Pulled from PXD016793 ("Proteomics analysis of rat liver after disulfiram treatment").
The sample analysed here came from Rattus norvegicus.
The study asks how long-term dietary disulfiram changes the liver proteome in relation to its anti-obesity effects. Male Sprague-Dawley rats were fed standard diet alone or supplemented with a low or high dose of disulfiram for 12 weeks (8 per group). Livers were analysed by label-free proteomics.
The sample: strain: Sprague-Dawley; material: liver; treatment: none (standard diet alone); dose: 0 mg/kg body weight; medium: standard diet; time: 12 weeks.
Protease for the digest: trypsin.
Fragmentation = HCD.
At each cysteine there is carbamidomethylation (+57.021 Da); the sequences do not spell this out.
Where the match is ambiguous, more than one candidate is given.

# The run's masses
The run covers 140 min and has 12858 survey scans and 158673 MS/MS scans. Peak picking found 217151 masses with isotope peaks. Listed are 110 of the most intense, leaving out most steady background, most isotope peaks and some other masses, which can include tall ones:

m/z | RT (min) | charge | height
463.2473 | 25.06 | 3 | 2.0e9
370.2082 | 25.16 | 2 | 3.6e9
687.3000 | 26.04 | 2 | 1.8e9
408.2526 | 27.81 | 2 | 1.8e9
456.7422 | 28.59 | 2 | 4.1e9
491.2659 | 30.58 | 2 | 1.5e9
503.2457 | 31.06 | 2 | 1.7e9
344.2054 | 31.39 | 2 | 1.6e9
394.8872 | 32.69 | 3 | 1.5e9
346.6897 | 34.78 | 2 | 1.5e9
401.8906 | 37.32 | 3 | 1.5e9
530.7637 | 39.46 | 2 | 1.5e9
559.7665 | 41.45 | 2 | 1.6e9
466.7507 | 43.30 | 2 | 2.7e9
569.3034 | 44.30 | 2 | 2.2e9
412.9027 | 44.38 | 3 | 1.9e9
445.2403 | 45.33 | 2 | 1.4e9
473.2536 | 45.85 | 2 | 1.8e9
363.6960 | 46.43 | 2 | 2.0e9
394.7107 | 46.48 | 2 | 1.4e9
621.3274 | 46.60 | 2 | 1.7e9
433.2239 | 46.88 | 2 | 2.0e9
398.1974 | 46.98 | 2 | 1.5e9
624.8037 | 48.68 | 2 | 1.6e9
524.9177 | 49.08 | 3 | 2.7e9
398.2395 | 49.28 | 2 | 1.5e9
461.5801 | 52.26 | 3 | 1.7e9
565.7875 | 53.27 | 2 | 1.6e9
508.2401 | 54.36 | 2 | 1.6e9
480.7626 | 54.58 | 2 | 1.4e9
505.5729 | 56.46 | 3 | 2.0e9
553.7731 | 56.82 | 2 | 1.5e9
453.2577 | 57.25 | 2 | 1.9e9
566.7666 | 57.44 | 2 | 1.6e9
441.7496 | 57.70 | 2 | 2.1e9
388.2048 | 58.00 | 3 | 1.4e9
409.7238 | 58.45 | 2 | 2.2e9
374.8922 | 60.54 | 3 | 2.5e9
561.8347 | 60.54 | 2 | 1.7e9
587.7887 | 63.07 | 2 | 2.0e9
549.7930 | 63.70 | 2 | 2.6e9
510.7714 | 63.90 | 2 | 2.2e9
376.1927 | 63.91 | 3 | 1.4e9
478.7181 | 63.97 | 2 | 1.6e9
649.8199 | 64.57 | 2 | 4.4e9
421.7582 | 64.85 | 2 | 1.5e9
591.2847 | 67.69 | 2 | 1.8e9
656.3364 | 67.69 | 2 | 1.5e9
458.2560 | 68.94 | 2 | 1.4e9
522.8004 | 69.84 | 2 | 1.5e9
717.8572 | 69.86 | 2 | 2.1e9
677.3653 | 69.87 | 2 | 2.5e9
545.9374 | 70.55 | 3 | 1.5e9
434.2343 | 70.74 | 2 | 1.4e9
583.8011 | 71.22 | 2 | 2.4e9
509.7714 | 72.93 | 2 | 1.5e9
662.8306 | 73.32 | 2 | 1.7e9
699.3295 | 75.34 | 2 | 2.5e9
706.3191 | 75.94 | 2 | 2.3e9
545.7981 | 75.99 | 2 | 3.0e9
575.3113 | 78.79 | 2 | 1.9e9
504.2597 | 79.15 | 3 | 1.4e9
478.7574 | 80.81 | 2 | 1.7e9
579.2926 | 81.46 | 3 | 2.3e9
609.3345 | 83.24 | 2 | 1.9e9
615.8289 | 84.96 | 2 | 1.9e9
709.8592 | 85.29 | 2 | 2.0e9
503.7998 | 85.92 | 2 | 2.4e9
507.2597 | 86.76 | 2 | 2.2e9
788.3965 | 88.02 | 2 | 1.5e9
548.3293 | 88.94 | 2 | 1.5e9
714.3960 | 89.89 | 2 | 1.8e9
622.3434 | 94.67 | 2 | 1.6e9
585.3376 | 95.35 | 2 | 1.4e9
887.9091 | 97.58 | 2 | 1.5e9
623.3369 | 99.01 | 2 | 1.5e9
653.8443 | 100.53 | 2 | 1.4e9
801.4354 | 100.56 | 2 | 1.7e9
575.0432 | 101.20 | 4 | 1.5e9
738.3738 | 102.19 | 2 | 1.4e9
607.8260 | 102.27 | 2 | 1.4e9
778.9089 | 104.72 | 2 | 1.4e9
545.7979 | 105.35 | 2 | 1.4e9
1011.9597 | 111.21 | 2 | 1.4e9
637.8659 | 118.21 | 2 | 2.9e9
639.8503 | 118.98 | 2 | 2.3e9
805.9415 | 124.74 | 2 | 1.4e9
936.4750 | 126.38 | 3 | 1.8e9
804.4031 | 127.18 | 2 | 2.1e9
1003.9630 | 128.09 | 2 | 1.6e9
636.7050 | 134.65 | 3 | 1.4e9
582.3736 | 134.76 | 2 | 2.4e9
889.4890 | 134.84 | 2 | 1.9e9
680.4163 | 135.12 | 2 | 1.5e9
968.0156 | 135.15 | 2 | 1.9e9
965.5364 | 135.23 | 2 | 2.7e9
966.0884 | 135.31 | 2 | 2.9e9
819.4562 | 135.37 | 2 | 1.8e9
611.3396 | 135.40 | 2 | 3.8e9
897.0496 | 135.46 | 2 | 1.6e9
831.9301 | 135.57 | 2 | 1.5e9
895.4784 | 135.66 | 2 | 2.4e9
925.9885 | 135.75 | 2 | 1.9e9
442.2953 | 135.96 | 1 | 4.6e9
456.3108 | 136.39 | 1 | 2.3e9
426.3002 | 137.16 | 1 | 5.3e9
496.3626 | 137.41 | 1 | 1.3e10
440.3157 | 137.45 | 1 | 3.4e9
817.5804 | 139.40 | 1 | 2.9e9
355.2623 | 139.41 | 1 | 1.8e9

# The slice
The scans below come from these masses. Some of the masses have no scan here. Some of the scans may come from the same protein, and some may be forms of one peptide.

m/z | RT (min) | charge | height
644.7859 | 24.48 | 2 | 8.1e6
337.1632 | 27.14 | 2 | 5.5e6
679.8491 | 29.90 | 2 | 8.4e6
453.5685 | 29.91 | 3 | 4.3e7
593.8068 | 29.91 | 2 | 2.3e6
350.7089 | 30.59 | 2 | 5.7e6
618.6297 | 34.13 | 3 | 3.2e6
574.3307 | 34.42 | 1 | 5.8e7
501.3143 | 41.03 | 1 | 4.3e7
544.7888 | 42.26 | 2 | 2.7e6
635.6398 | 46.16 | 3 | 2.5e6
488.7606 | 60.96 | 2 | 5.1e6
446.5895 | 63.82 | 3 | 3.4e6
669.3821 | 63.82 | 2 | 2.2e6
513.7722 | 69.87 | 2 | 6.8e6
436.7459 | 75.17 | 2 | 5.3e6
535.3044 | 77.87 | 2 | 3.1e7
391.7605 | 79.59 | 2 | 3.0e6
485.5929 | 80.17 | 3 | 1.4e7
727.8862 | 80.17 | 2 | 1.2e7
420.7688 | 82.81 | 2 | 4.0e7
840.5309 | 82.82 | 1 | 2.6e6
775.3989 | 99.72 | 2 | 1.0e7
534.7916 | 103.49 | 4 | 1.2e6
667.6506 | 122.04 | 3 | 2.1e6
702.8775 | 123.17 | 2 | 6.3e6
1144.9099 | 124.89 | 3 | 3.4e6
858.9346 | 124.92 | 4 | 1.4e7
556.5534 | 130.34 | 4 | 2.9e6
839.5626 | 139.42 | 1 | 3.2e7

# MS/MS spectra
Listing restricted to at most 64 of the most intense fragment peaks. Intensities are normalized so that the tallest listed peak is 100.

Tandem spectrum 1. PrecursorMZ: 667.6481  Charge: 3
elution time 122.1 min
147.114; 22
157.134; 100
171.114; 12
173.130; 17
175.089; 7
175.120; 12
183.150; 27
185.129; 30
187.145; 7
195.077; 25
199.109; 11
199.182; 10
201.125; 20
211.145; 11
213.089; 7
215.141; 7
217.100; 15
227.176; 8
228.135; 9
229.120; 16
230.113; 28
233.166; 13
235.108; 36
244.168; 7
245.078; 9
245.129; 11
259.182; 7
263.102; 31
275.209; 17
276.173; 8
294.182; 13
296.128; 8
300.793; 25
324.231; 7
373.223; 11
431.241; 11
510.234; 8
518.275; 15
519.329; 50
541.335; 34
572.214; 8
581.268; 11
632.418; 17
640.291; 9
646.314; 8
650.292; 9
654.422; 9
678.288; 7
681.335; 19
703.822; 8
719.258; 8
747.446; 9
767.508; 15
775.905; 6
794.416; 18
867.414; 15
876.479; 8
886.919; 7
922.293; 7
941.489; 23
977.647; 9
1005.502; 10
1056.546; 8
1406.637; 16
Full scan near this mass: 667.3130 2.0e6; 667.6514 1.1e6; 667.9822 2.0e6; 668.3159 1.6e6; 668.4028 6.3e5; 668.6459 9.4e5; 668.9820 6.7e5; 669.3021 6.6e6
Likeliest peptide: no reliable match

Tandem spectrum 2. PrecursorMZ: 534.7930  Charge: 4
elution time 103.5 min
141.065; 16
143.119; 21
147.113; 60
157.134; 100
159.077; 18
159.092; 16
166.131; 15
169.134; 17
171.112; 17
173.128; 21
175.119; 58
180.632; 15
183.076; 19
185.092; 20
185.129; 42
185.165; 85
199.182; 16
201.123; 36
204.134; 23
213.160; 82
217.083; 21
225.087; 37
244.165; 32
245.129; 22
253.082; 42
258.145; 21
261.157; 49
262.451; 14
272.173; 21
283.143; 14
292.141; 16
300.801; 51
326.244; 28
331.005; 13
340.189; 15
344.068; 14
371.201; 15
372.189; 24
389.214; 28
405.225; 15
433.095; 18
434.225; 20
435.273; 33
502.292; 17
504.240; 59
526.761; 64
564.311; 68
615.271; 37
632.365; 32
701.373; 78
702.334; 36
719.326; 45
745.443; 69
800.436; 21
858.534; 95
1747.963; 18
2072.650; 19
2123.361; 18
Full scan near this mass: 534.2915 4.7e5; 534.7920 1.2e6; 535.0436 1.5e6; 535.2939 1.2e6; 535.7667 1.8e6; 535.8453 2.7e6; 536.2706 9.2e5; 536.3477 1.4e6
Likeliest peptide: no peptide assigned

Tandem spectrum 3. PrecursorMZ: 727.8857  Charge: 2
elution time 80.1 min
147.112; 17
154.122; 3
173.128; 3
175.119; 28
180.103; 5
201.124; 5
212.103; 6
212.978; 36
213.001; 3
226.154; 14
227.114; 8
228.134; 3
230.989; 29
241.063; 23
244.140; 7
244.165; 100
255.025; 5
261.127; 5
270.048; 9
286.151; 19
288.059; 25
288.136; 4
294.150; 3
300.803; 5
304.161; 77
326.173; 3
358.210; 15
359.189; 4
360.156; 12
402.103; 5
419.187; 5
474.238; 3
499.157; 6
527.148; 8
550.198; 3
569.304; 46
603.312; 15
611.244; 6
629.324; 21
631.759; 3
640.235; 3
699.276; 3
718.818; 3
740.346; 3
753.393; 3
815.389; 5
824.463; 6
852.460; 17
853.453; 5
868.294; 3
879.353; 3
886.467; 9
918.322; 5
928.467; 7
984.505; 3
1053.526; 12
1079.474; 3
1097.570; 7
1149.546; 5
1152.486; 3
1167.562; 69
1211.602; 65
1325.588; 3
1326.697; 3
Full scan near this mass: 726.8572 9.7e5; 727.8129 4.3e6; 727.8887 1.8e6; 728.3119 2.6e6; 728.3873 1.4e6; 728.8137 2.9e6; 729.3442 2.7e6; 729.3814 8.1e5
Likeliest peptide: SRPIDPSVPFDPK, 0.99
Labelled peaks: 147.112 = y1, 226.154 = y2-18, 227.114 = b2-17, 244.140 = b2, 244.165 = y2, 326.173 = int(PID), 359.189 = y3, 360.156 = int(PFD), 569.304 = b5, 603.312 = y5, 753.393 = b7, 824.463 = a8, 852.460 = b8, 886.467 = y8, 1211.602 = b11

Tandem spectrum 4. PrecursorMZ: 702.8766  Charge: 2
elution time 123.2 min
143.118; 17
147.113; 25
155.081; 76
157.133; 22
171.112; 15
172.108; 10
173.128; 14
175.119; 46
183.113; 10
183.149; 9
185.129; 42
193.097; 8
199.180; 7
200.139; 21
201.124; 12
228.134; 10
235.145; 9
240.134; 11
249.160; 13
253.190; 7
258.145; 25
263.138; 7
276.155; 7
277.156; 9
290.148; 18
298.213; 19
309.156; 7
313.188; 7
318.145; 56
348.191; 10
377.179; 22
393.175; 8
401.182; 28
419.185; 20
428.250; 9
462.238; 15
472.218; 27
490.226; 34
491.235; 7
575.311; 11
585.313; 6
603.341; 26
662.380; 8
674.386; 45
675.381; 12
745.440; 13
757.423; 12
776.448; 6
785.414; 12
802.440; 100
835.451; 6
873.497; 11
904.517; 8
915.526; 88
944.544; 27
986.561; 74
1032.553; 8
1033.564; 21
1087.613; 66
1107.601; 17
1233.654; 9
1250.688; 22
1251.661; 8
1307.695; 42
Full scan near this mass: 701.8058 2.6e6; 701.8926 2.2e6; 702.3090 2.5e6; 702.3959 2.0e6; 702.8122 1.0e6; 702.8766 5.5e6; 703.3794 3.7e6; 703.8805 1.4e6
Likeliest peptide: PGYTAIQALLSDR, 0.99
Labelled peaks: 155.081 = b2, 157.133 = int(AI-28), 173.128 = int(LS-28), 175.119 = y1, 183.113 = int(LS-18), 185.129 = int(AI), 201.124 = int(LS), 290.148 = y2, 298.213 = int(ALL), 313.188 = int(AIQ), 318.145 = b3, 377.179 = y3, 393.175 = int(GYTA), 401.182 = b4-18, 462.238 = a5, 472.218 = b5-18, 490.226 = b5, 603.341 = y5, 674.386 = y6, 785.414 = y7-17, 802.440 = y7, 915.526 = y8, 986.561 = y9, 1087.613 = y10, 1233.654 = y11-17, 1250.688 = y11, 1307.695 = y12

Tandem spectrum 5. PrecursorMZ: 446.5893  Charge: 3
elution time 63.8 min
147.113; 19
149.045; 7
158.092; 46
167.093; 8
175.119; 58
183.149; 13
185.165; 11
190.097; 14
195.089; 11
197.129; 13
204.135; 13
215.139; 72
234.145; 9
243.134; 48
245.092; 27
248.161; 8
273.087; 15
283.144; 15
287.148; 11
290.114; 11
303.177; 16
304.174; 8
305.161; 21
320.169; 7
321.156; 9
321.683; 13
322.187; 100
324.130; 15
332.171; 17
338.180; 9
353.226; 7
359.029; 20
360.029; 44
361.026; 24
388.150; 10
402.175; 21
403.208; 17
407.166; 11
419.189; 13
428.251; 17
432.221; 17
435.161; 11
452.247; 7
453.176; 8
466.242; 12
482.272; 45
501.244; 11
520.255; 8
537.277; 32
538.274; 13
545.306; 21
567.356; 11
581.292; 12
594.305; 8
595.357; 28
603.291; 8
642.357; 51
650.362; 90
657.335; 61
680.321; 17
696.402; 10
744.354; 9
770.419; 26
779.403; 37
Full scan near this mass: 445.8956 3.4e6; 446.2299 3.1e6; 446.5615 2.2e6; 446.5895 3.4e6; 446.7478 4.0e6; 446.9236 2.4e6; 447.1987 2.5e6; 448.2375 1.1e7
Likeliest peptide: RPVEITPLEQR, 0.99
Labelled peaks: 158.092 = y1-17, 175.119 = y1, 303.177 = y2, 321.683 = y5^2+, 353.226 = b3, 432.221 = y3, 482.272 = b4, 545.306 = y4, 595.357 = b5, 642.357 = y5, 696.402 = b6
Probably mixed in: LELAQYR [z=2] - 243.134 = b2, 338.180 = y2, 466.242 = y3, 537.277 = y4, 650.362 = y5, 779.403 = y6

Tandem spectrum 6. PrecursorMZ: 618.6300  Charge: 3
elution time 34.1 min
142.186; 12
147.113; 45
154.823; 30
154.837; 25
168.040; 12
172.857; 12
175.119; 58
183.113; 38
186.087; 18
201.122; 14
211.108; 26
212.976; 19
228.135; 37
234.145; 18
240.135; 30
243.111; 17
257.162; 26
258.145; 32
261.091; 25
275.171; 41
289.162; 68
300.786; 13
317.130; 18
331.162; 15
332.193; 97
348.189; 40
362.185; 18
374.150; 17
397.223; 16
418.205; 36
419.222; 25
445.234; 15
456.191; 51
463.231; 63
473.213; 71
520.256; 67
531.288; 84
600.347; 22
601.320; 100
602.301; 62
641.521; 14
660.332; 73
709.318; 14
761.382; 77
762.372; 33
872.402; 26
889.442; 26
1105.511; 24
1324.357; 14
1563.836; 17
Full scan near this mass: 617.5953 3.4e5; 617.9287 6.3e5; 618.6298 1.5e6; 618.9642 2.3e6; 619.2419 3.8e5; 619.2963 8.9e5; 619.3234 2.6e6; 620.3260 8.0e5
Likeliest peptide: LNQQHQTDQTELENR, 0.99
Labelled peaks: 175.119 = y1, 211.108 = b2-17, 228.135 = b2, 289.162 = y2, 418.205 = y3, 531.288 = y4, 660.332 = y5, 761.382 = y6, 872.402 = y7-17, 889.442 = y7, 1105.511 = y9

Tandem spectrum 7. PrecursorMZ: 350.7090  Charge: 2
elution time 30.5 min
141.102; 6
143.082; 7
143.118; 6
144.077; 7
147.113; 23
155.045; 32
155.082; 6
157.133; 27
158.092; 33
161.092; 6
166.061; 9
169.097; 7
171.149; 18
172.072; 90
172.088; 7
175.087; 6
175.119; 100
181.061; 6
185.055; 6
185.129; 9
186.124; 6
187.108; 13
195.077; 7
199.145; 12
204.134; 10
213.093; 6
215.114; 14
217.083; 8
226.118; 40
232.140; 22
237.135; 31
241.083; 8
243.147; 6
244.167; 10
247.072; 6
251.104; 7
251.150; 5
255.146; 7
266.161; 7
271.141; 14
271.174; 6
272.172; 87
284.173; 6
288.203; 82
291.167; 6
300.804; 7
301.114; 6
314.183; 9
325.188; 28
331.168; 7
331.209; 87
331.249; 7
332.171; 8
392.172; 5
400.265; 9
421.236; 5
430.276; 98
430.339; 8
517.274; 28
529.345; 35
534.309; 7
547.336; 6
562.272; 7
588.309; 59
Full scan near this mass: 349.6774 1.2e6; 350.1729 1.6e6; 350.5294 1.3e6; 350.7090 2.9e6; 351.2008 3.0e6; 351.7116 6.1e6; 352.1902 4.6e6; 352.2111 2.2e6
Likeliest peptide: GNVVVGR, 0.99
Labelled peaks: 144.077 = a2, 155.045 = b2-17, 158.092 = y1-17, 171.149 = int(VV-28), 172.072 = b2, 175.119 = y1, 199.145 = int(VV), 215.114 = y2-17, 232.140 = y2, 243.147 = a3, 271.141 = b3, 314.183 = y3-17, 331.209 = y3, 430.276 = y4, 529.345 = y5

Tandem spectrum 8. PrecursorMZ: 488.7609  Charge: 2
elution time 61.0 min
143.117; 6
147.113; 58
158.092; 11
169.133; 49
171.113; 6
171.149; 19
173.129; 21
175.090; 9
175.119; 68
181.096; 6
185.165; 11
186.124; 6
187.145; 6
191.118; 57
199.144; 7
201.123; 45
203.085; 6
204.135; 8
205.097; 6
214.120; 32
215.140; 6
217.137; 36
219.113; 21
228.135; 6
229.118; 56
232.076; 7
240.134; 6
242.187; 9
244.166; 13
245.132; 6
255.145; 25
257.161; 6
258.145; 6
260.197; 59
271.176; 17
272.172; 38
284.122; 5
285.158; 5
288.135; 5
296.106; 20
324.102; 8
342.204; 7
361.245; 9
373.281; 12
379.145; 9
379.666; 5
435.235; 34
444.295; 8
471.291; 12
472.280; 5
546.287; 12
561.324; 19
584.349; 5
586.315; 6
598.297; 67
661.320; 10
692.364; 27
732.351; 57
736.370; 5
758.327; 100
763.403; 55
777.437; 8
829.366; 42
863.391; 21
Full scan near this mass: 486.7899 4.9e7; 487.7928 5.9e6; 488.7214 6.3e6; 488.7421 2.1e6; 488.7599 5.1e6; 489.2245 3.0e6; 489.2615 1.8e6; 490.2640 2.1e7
Likeliest peptide: GGVAMAETLK, 0.99
Labelled peaks: 147.113 = y1, 186.124 = a3, 214.120 = b3, 228.135 = int(GVA), 242.187 = y2-18, 257.161 = a4, 260.197 = y2, 285.158 = b4, 361.245 = y3, 472.280 = y4-18, 561.324 = y5, 692.364 = y6, 763.403 = y7
Probably mixed in: FACYYPR [z=2] - 175.119 = y1, 219.113 = b2, 272.172 = y2, 379.145 = b3, 435.235 = y3, 598.297 = y4, 758.327 = y5, 829.366 = y6

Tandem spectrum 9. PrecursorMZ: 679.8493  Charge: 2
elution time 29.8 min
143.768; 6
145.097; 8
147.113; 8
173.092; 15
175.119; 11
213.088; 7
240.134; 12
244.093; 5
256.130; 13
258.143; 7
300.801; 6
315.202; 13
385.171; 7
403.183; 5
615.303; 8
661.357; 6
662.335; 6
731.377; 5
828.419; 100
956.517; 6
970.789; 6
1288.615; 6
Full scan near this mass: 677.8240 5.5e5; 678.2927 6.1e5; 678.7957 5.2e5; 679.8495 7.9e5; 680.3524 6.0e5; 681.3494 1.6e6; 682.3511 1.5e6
Likeliest peptide: TATEKPGVEEAAR, 0.90
Labelled peaks: 145.097 = a2, 173.092 = b2, 175.119 = y1, 240.134 = int(EK-18), 256.130 = b3-18, 258.143 = int(EK), 385.171 = b4-18, 403.183 = b4, 828.419 = y8, 956.517 = y9

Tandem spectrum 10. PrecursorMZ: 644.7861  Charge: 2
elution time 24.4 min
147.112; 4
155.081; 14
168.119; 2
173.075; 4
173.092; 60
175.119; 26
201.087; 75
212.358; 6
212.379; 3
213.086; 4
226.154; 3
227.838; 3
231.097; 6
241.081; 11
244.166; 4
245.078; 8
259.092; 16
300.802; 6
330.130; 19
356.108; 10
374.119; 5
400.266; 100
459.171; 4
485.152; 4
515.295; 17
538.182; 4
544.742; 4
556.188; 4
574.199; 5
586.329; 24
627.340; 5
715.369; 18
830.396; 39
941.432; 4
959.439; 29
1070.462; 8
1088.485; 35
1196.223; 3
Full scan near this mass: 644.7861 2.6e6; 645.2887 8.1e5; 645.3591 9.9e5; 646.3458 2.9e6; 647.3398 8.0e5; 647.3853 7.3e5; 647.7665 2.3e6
Likeliest peptide: no peptide assigned

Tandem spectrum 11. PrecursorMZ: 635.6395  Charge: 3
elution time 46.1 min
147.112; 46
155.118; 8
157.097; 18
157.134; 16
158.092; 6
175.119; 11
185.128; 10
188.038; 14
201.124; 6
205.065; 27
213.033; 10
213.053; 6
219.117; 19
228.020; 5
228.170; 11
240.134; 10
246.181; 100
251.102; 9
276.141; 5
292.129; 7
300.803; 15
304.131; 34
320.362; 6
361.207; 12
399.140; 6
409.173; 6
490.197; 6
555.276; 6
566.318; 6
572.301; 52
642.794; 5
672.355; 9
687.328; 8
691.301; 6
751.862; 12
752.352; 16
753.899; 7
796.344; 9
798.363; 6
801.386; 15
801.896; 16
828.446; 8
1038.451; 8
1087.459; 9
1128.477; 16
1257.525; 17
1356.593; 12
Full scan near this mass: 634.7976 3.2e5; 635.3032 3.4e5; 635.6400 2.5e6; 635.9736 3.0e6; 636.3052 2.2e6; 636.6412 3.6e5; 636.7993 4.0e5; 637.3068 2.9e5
Likeliest peptide: VGM[Oxidation]VETNSQDRPVDDVK, 0.99
Labelled peaks: 147.112 = y1, 157.097 = b2, 228.170 = y2-18, 240.134 = b3-64, 246.181 = y2, 276.141 = a3, 304.131 = b3, 361.207 = y3, 672.355 = y6, 687.328 = y12^2+, 751.862 = y13^2+, 801.386 = y14^2+, 828.446 = y7

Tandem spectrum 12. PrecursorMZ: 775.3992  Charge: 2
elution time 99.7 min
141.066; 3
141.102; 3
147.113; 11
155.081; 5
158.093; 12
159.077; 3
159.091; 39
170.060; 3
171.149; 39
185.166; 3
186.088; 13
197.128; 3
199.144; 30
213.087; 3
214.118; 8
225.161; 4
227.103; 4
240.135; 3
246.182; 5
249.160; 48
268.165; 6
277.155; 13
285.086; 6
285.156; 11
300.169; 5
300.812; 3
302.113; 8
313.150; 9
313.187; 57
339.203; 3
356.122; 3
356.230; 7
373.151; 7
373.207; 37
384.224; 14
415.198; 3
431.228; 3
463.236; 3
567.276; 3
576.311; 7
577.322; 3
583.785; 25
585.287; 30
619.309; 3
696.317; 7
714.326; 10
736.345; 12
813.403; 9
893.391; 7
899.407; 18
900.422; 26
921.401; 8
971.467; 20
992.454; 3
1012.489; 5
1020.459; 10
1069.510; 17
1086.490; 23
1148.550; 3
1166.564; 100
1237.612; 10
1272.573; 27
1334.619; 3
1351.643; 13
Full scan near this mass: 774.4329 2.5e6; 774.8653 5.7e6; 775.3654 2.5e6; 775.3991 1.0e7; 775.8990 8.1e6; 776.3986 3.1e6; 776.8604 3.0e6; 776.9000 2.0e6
Likeliest peptide: VVNAPGLYCSGWVK, 0.99
Labelled peaks: 147.113 = y1, 155.081 = int(PG), 158.093 = int(NA-28), 159.091 = immonium W, 171.149 = a2, 186.088 = int(NA), 199.144 = b2, 214.118 = int(VN), 246.182 = y2, 268.165 = int(PGL), 285.156 = int(VNA), 313.187 = b3, 339.203 = int(APGL), 356.230 = a4, 384.224 = b4, 431.228 = int(PGLY), 576.311 = y5, 583.785 = y10^2+, 619.309 = y11^2+, 736.345 = y6, 899.407 = y7, 1012.489 = y8, 1069.510 = y9, 1148.550 = y10-18, 1166.564 = y10, 1237.612 = y11, 1334.619 = y12-17, 1351.643 = y12
Probably mixed in: YLWDASVEPDPEK [z=2] - 277.155 = b2, 373.207 = y3, 463.236 = b3, 585.287 = y5, 714.326 = y6, 813.403 = y7, 971.467 = y9, 1086.490 = y10, 1272.573 = y11

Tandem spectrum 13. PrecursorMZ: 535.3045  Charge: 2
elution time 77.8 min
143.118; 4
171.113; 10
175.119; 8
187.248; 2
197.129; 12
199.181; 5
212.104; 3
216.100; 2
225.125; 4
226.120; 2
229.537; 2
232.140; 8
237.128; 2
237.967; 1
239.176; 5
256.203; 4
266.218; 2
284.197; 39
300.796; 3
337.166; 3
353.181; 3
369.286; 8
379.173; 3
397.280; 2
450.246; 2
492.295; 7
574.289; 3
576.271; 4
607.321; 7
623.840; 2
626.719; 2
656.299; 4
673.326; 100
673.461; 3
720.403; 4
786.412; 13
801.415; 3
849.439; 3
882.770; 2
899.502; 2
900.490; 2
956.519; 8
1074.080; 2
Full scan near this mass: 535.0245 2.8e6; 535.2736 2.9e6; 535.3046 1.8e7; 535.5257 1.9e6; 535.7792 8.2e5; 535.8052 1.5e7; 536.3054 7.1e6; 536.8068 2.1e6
Likeliest peptide: LGIIPNTEGR, 0.99
Labelled peaks: 143.118 = a2, 171.113 = b2, 175.119 = y1, 212.104 = int(PN), 216.100 = int(NT), 232.140 = y2, 256.203 = a3, 284.197 = b3, 337.166 = y6^2+, 369.286 = a4, 397.280 = b4, 450.246 = y8^2+, 576.271 = y5, 656.299 = y6-17, 673.326 = y6, 786.412 = y7, 899.502 = y8, 956.519 = y9

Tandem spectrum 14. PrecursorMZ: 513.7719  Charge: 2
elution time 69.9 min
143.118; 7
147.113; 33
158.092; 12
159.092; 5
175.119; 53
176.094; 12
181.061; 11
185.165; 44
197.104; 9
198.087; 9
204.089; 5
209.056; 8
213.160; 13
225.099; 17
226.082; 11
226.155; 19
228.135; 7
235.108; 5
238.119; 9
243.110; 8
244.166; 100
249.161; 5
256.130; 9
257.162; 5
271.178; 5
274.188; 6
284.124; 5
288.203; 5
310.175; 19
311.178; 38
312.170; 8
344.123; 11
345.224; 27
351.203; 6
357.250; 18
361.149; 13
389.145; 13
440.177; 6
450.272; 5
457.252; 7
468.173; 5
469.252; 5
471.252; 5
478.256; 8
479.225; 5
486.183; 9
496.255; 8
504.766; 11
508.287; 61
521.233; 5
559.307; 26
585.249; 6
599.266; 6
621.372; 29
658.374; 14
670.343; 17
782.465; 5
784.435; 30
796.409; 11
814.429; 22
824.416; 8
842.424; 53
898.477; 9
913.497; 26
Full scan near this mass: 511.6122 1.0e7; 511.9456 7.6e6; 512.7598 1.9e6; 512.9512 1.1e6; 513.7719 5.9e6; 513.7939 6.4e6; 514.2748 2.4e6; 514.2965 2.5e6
Likeliest peptide: QNYLYAVR, 0.99
Labelled peaks: 158.092 = y1-17, 175.119 = y1, 225.099 = b2-18, 226.082 = b2-17, 243.110 = b2, 257.162 = y2-17, 274.188 = y2, 345.224 = y3, 389.145 = b3-17, 504.766 = precursor-18^2+, 508.287 = y4, 621.372 = y5, 784.435 = y6, 898.477 = y7

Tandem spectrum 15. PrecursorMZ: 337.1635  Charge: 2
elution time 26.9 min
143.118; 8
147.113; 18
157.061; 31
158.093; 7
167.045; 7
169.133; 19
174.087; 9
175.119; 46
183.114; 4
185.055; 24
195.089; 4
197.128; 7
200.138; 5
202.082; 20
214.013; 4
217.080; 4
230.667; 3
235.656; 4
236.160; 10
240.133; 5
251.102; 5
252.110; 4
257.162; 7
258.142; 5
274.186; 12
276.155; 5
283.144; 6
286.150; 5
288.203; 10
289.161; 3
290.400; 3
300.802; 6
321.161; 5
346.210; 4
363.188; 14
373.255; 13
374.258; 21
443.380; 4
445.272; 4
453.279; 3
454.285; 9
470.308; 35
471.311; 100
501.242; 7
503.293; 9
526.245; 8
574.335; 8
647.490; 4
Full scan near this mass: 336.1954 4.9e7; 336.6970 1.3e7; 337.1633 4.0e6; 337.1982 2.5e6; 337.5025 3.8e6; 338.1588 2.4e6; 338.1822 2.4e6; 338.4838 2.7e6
Likeliest peptide: none found

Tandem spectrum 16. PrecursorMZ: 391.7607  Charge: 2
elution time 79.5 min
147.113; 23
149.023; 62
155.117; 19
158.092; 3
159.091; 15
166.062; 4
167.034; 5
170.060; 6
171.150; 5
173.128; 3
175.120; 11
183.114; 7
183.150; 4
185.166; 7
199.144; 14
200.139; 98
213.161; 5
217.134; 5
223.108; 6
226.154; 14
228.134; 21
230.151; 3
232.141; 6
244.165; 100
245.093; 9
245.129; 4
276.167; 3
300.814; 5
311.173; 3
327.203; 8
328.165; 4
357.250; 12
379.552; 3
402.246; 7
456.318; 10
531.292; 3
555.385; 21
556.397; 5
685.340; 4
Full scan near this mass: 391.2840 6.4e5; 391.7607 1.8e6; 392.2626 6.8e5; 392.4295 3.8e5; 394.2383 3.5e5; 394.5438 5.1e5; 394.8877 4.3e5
Likeliest peptide: NLVVIPK, 0.75; or something unlisted, 0.25
Labelled peaks: 147.113 = y1, 171.150 = int(VV-28), 185.166 = int(LV-28), 199.144 = int(VV), 200.139 = a2, 213.161 = int(LV), 226.154 = y2-18, 228.134 = b2, 244.165 = y2, 327.203 = b3, 357.250 = y3, 456.318 = y4, 555.385 = y5

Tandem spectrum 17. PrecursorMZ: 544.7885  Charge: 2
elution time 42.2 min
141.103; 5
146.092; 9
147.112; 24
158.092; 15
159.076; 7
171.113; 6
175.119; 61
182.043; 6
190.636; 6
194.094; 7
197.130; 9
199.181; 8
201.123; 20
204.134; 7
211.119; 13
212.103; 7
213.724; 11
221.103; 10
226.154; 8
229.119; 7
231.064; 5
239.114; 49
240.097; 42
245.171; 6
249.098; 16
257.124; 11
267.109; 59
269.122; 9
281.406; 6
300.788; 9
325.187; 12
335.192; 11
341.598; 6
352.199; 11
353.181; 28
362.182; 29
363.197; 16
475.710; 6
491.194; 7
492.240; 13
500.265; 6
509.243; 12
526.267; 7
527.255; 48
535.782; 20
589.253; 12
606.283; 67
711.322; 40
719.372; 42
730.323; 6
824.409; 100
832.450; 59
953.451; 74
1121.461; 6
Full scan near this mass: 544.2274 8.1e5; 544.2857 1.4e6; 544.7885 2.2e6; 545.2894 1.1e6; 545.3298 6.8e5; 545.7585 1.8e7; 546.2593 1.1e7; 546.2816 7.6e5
Likeliest peptide: QQLINETSR, 0.99
Labelled peaks: 158.092 = y1-17, 175.119 = y1, 239.114 = b2-18, 240.097 = b2-17, 257.124 = b2, 352.199 = b3-18, 353.181 = b3-17, 363.197 = y3, 492.240 = y4, 535.782 = precursor-18^2+, 589.253 = y5-17, 606.283 = y5, 719.372 = y6, 832.450 = y7

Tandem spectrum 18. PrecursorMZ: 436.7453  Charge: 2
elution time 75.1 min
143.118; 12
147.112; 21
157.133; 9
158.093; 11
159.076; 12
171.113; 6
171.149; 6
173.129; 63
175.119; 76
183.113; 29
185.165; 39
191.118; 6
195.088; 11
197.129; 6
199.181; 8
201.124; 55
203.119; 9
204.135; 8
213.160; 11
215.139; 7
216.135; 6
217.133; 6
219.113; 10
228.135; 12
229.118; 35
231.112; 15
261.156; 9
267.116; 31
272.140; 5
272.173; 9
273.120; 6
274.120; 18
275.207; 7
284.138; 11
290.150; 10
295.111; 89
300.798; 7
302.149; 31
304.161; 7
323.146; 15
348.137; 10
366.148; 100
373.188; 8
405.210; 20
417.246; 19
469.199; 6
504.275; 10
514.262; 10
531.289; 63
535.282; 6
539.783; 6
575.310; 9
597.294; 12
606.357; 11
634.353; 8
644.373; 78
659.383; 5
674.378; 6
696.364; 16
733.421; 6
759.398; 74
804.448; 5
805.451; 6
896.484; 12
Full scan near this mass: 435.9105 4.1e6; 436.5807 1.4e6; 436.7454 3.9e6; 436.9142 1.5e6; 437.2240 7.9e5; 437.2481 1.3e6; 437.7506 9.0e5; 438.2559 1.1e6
Likeliest peptide: LDINLER, 0.95
Labelled peaks: 158.093 = y1-17, 175.119 = y1, 201.124 = a2, 229.118 = b2, 304.161 = y2, 417.246 = y3, 514.262 = y4-17, 531.289 = y4, 644.373 = y5, 759.398 = y6

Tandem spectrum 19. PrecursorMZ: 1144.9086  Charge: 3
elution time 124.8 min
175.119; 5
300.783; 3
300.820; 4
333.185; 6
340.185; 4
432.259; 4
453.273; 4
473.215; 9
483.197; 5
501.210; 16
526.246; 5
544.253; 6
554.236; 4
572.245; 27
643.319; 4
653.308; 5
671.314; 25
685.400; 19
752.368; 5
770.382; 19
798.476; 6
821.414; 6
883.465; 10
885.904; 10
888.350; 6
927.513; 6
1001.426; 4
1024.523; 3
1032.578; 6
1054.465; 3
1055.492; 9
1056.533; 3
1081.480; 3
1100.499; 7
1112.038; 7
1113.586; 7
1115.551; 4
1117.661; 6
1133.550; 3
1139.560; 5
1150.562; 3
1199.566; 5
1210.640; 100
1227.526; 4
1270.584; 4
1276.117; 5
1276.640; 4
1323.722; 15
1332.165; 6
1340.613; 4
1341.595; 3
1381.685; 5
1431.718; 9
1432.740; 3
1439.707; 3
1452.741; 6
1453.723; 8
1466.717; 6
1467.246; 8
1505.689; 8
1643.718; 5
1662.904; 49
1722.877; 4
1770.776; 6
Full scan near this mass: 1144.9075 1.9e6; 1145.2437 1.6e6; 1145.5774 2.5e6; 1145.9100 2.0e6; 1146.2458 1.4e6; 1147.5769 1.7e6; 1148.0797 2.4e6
Likeliest peptide: EAYHAVVLSYGAEDHQPLEIPGEELPGVVSAR, 0.99
Labelled peaks: 175.119 = y1, 333.185 = y3, 340.185 = int(PLE), 432.259 = y4, 453.273 = int(PLEI), 473.215 = a4, 483.197 = b4-18, 501.210 = b4, 526.246 = int(PGEEL), 544.253 = a5, 554.236 = b5-18, 572.245 = b5, 643.319 = a6, 653.308 = b6-18, 671.314 = b6, 685.400 = y7, 752.368 = b7-18, 770.382 = b7, 798.476 = y8, 883.465 = b8, 885.904 = b16^2+, 927.513 = y9, 1055.492 = b19^2+, 1112.038 = b20^2+, 1113.586 = y11, 1115.551 = b10-18, 1133.550 = b10, 1150.562 = y22^2+, 1210.640 = y12, 1323.722 = y13, 1332.165 = y25^2+, 1381.685 = y26^2+, 1505.689 = b14, 1662.904 = y16

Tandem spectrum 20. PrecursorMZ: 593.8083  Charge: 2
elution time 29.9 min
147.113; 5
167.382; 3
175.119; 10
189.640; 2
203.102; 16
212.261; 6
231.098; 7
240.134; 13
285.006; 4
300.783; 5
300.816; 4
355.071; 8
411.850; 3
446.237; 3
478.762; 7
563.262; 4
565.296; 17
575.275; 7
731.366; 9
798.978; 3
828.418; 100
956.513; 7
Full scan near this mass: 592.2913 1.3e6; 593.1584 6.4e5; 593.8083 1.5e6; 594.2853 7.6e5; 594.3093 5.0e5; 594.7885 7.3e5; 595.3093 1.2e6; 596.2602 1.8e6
Compared with scan 9, this peptide measures about 172.08 Da lighter. The two peak together, so the shorter may have broken off the longer in the ion source. The peaks in common include that scan's y1, y8 and y9. Shifted by that mass: scan 9's b4 to 231.098 (b2 here).
Likeliest peptide: TEKPGVEEAAR, 0.99
Labelled peaks: 175.119 = y1, 203.102 = a2, 231.098 = b2, 446.237 = y4, 478.762 = y9^2+, 575.275 = y5, 731.366 = y7, 828.418 = y8, 956.513 = y9

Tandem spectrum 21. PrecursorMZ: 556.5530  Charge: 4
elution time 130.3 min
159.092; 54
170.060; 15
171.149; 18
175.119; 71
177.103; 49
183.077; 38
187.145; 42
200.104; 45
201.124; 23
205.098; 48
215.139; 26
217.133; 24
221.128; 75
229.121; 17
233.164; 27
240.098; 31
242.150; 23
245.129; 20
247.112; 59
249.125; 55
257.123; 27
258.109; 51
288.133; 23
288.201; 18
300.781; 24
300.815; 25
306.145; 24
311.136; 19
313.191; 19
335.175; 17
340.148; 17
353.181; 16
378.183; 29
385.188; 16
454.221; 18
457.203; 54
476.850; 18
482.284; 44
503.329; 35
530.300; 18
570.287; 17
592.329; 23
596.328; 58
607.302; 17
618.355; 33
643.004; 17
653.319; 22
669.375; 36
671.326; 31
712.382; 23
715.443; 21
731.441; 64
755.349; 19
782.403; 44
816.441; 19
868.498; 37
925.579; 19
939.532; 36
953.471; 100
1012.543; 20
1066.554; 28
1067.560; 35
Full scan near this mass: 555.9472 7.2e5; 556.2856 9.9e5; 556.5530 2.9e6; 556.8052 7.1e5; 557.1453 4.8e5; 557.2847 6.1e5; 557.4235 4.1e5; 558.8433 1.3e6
Likeliest peptide: AQQEITIQQLMAHLDSIRK, 0.99
Labelled peaks: 183.077 = b2-17, 200.104 = b2, 311.136 = b3-17, 457.203 = b4, 503.329 = y4, 570.287 = b5, 592.329 = y10^2+, 618.355 = y5, 653.319 = b6-18, 671.326 = b6, 731.441 = y6, 868.498 = y7, 939.532 = y8, 1012.543 = y17^2+, 1067.560 = y18-18^2+

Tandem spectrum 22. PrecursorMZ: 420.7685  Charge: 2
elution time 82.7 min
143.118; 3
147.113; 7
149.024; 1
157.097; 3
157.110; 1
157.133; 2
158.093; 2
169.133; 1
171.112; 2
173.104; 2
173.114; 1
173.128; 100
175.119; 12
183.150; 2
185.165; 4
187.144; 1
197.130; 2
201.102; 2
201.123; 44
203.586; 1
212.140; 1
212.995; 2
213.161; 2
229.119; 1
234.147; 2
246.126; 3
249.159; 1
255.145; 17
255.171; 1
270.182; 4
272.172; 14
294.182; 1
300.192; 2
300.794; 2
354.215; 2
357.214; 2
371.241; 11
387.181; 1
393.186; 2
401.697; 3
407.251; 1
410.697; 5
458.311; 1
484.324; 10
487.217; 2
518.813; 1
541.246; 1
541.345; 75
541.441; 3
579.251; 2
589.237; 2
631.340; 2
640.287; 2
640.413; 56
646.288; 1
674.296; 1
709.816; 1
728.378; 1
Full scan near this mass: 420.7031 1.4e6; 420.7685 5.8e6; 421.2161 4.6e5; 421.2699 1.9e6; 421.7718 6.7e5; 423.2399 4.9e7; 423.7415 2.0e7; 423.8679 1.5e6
Likeliest peptide: SLVGIVPR, 0.90
Labelled peaks: 143.118 = int(GI-28), 157.097 = int(VG), 157.110 = y1-18, 158.093 = y1-17, 169.133 = int(VP-28), 171.112 = int(GI), 173.128 = a2, 175.119 = y1, 185.165 = int(LV-28), 197.130 = int(VP), 201.123 = b2, 213.161 = int(LV), 255.145 = y2-17, 270.182 = int(LVG), 272.172 = y2, 300.192 = b3, 354.215 = y3-17, 357.214 = b4, 371.241 = y3, 484.324 = y4, 541.345 = y5, 640.413 = y6

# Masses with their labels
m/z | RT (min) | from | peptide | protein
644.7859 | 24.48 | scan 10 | no label | -
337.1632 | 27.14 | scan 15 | no label | -
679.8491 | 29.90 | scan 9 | TATEKPGVEEAAR | Fdxr
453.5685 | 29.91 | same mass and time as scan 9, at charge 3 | TATEKPGVEEAAR | Fdxr
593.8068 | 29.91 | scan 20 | TEKPGVEEAAR | Fdxr
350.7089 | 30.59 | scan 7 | GNVVVGR | Fdxr
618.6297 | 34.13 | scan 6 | LNQQHQTDQTELENR | Mtus1
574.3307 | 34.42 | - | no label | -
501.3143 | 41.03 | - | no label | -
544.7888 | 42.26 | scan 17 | QQLINETSR | Ccdc90b
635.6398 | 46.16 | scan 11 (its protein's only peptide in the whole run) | VGM[Oxidation]VETNSQDRPVDDVK | Ppil1 (rests on one peptide)
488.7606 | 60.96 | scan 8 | GGVAMAETLK | Rangap1
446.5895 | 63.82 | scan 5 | RPVEITPLEQR | Ccdc90b
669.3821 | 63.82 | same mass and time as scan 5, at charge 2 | RPVEITPLEQR | Ccdc90b
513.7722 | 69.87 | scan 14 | QNYLYAVR | Ndufc2
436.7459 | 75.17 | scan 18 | LDINLER | Ccdc90b
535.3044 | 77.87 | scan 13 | LGIIPNTEGR | Fdxr
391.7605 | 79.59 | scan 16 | NLVVIPK (uncertain) | Akr1b1, if the peptide is right
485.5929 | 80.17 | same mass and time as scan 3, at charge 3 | SRPIDPSVPFDPK | Fdxr
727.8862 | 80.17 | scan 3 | SRPIDPSVPFDPK | Fdxr
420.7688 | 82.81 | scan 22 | SLVGIVPR | -
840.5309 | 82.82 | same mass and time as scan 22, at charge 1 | SLVGIVPR | -
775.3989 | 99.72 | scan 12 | VVNAPGLYCSGWVK | Fdxr
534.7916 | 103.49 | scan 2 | no label | -
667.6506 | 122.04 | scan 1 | no label | -
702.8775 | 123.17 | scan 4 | PGYTAIQALLSDR | Fdxr
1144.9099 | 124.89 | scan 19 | EAYHAVVLSYGAEDHQPLEIPGEELPGVVSAR | Fdxr
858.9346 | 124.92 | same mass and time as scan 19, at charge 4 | EAYHAVVLSYGAEDHQPLEIPGEELPGVVSAR | Fdxr
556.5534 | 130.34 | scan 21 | AQQEITIQQLMAHLDSIRK | Ccdc90b
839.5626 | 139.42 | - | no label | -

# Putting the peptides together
- Scans 3, 4, 7, 9, 12, 13, 19 and 20: 8 peptides of NADPH:adrenodoxin oxidoreductase, mitochondrial (Fdxr, P56522). These scans cover residues 112-118, 127-158, 286-298, 367-403 and 439-451 of its 494 residues.
- Scans 5, 17, 18 and 21: 4 peptides of Coiled-coil domain-containing protein 90B, mitochondrial (Ccdc90b, Q4V897). These scans cover residues 47-57, 106-124, 153-161 and 168-174 of its 256 residues.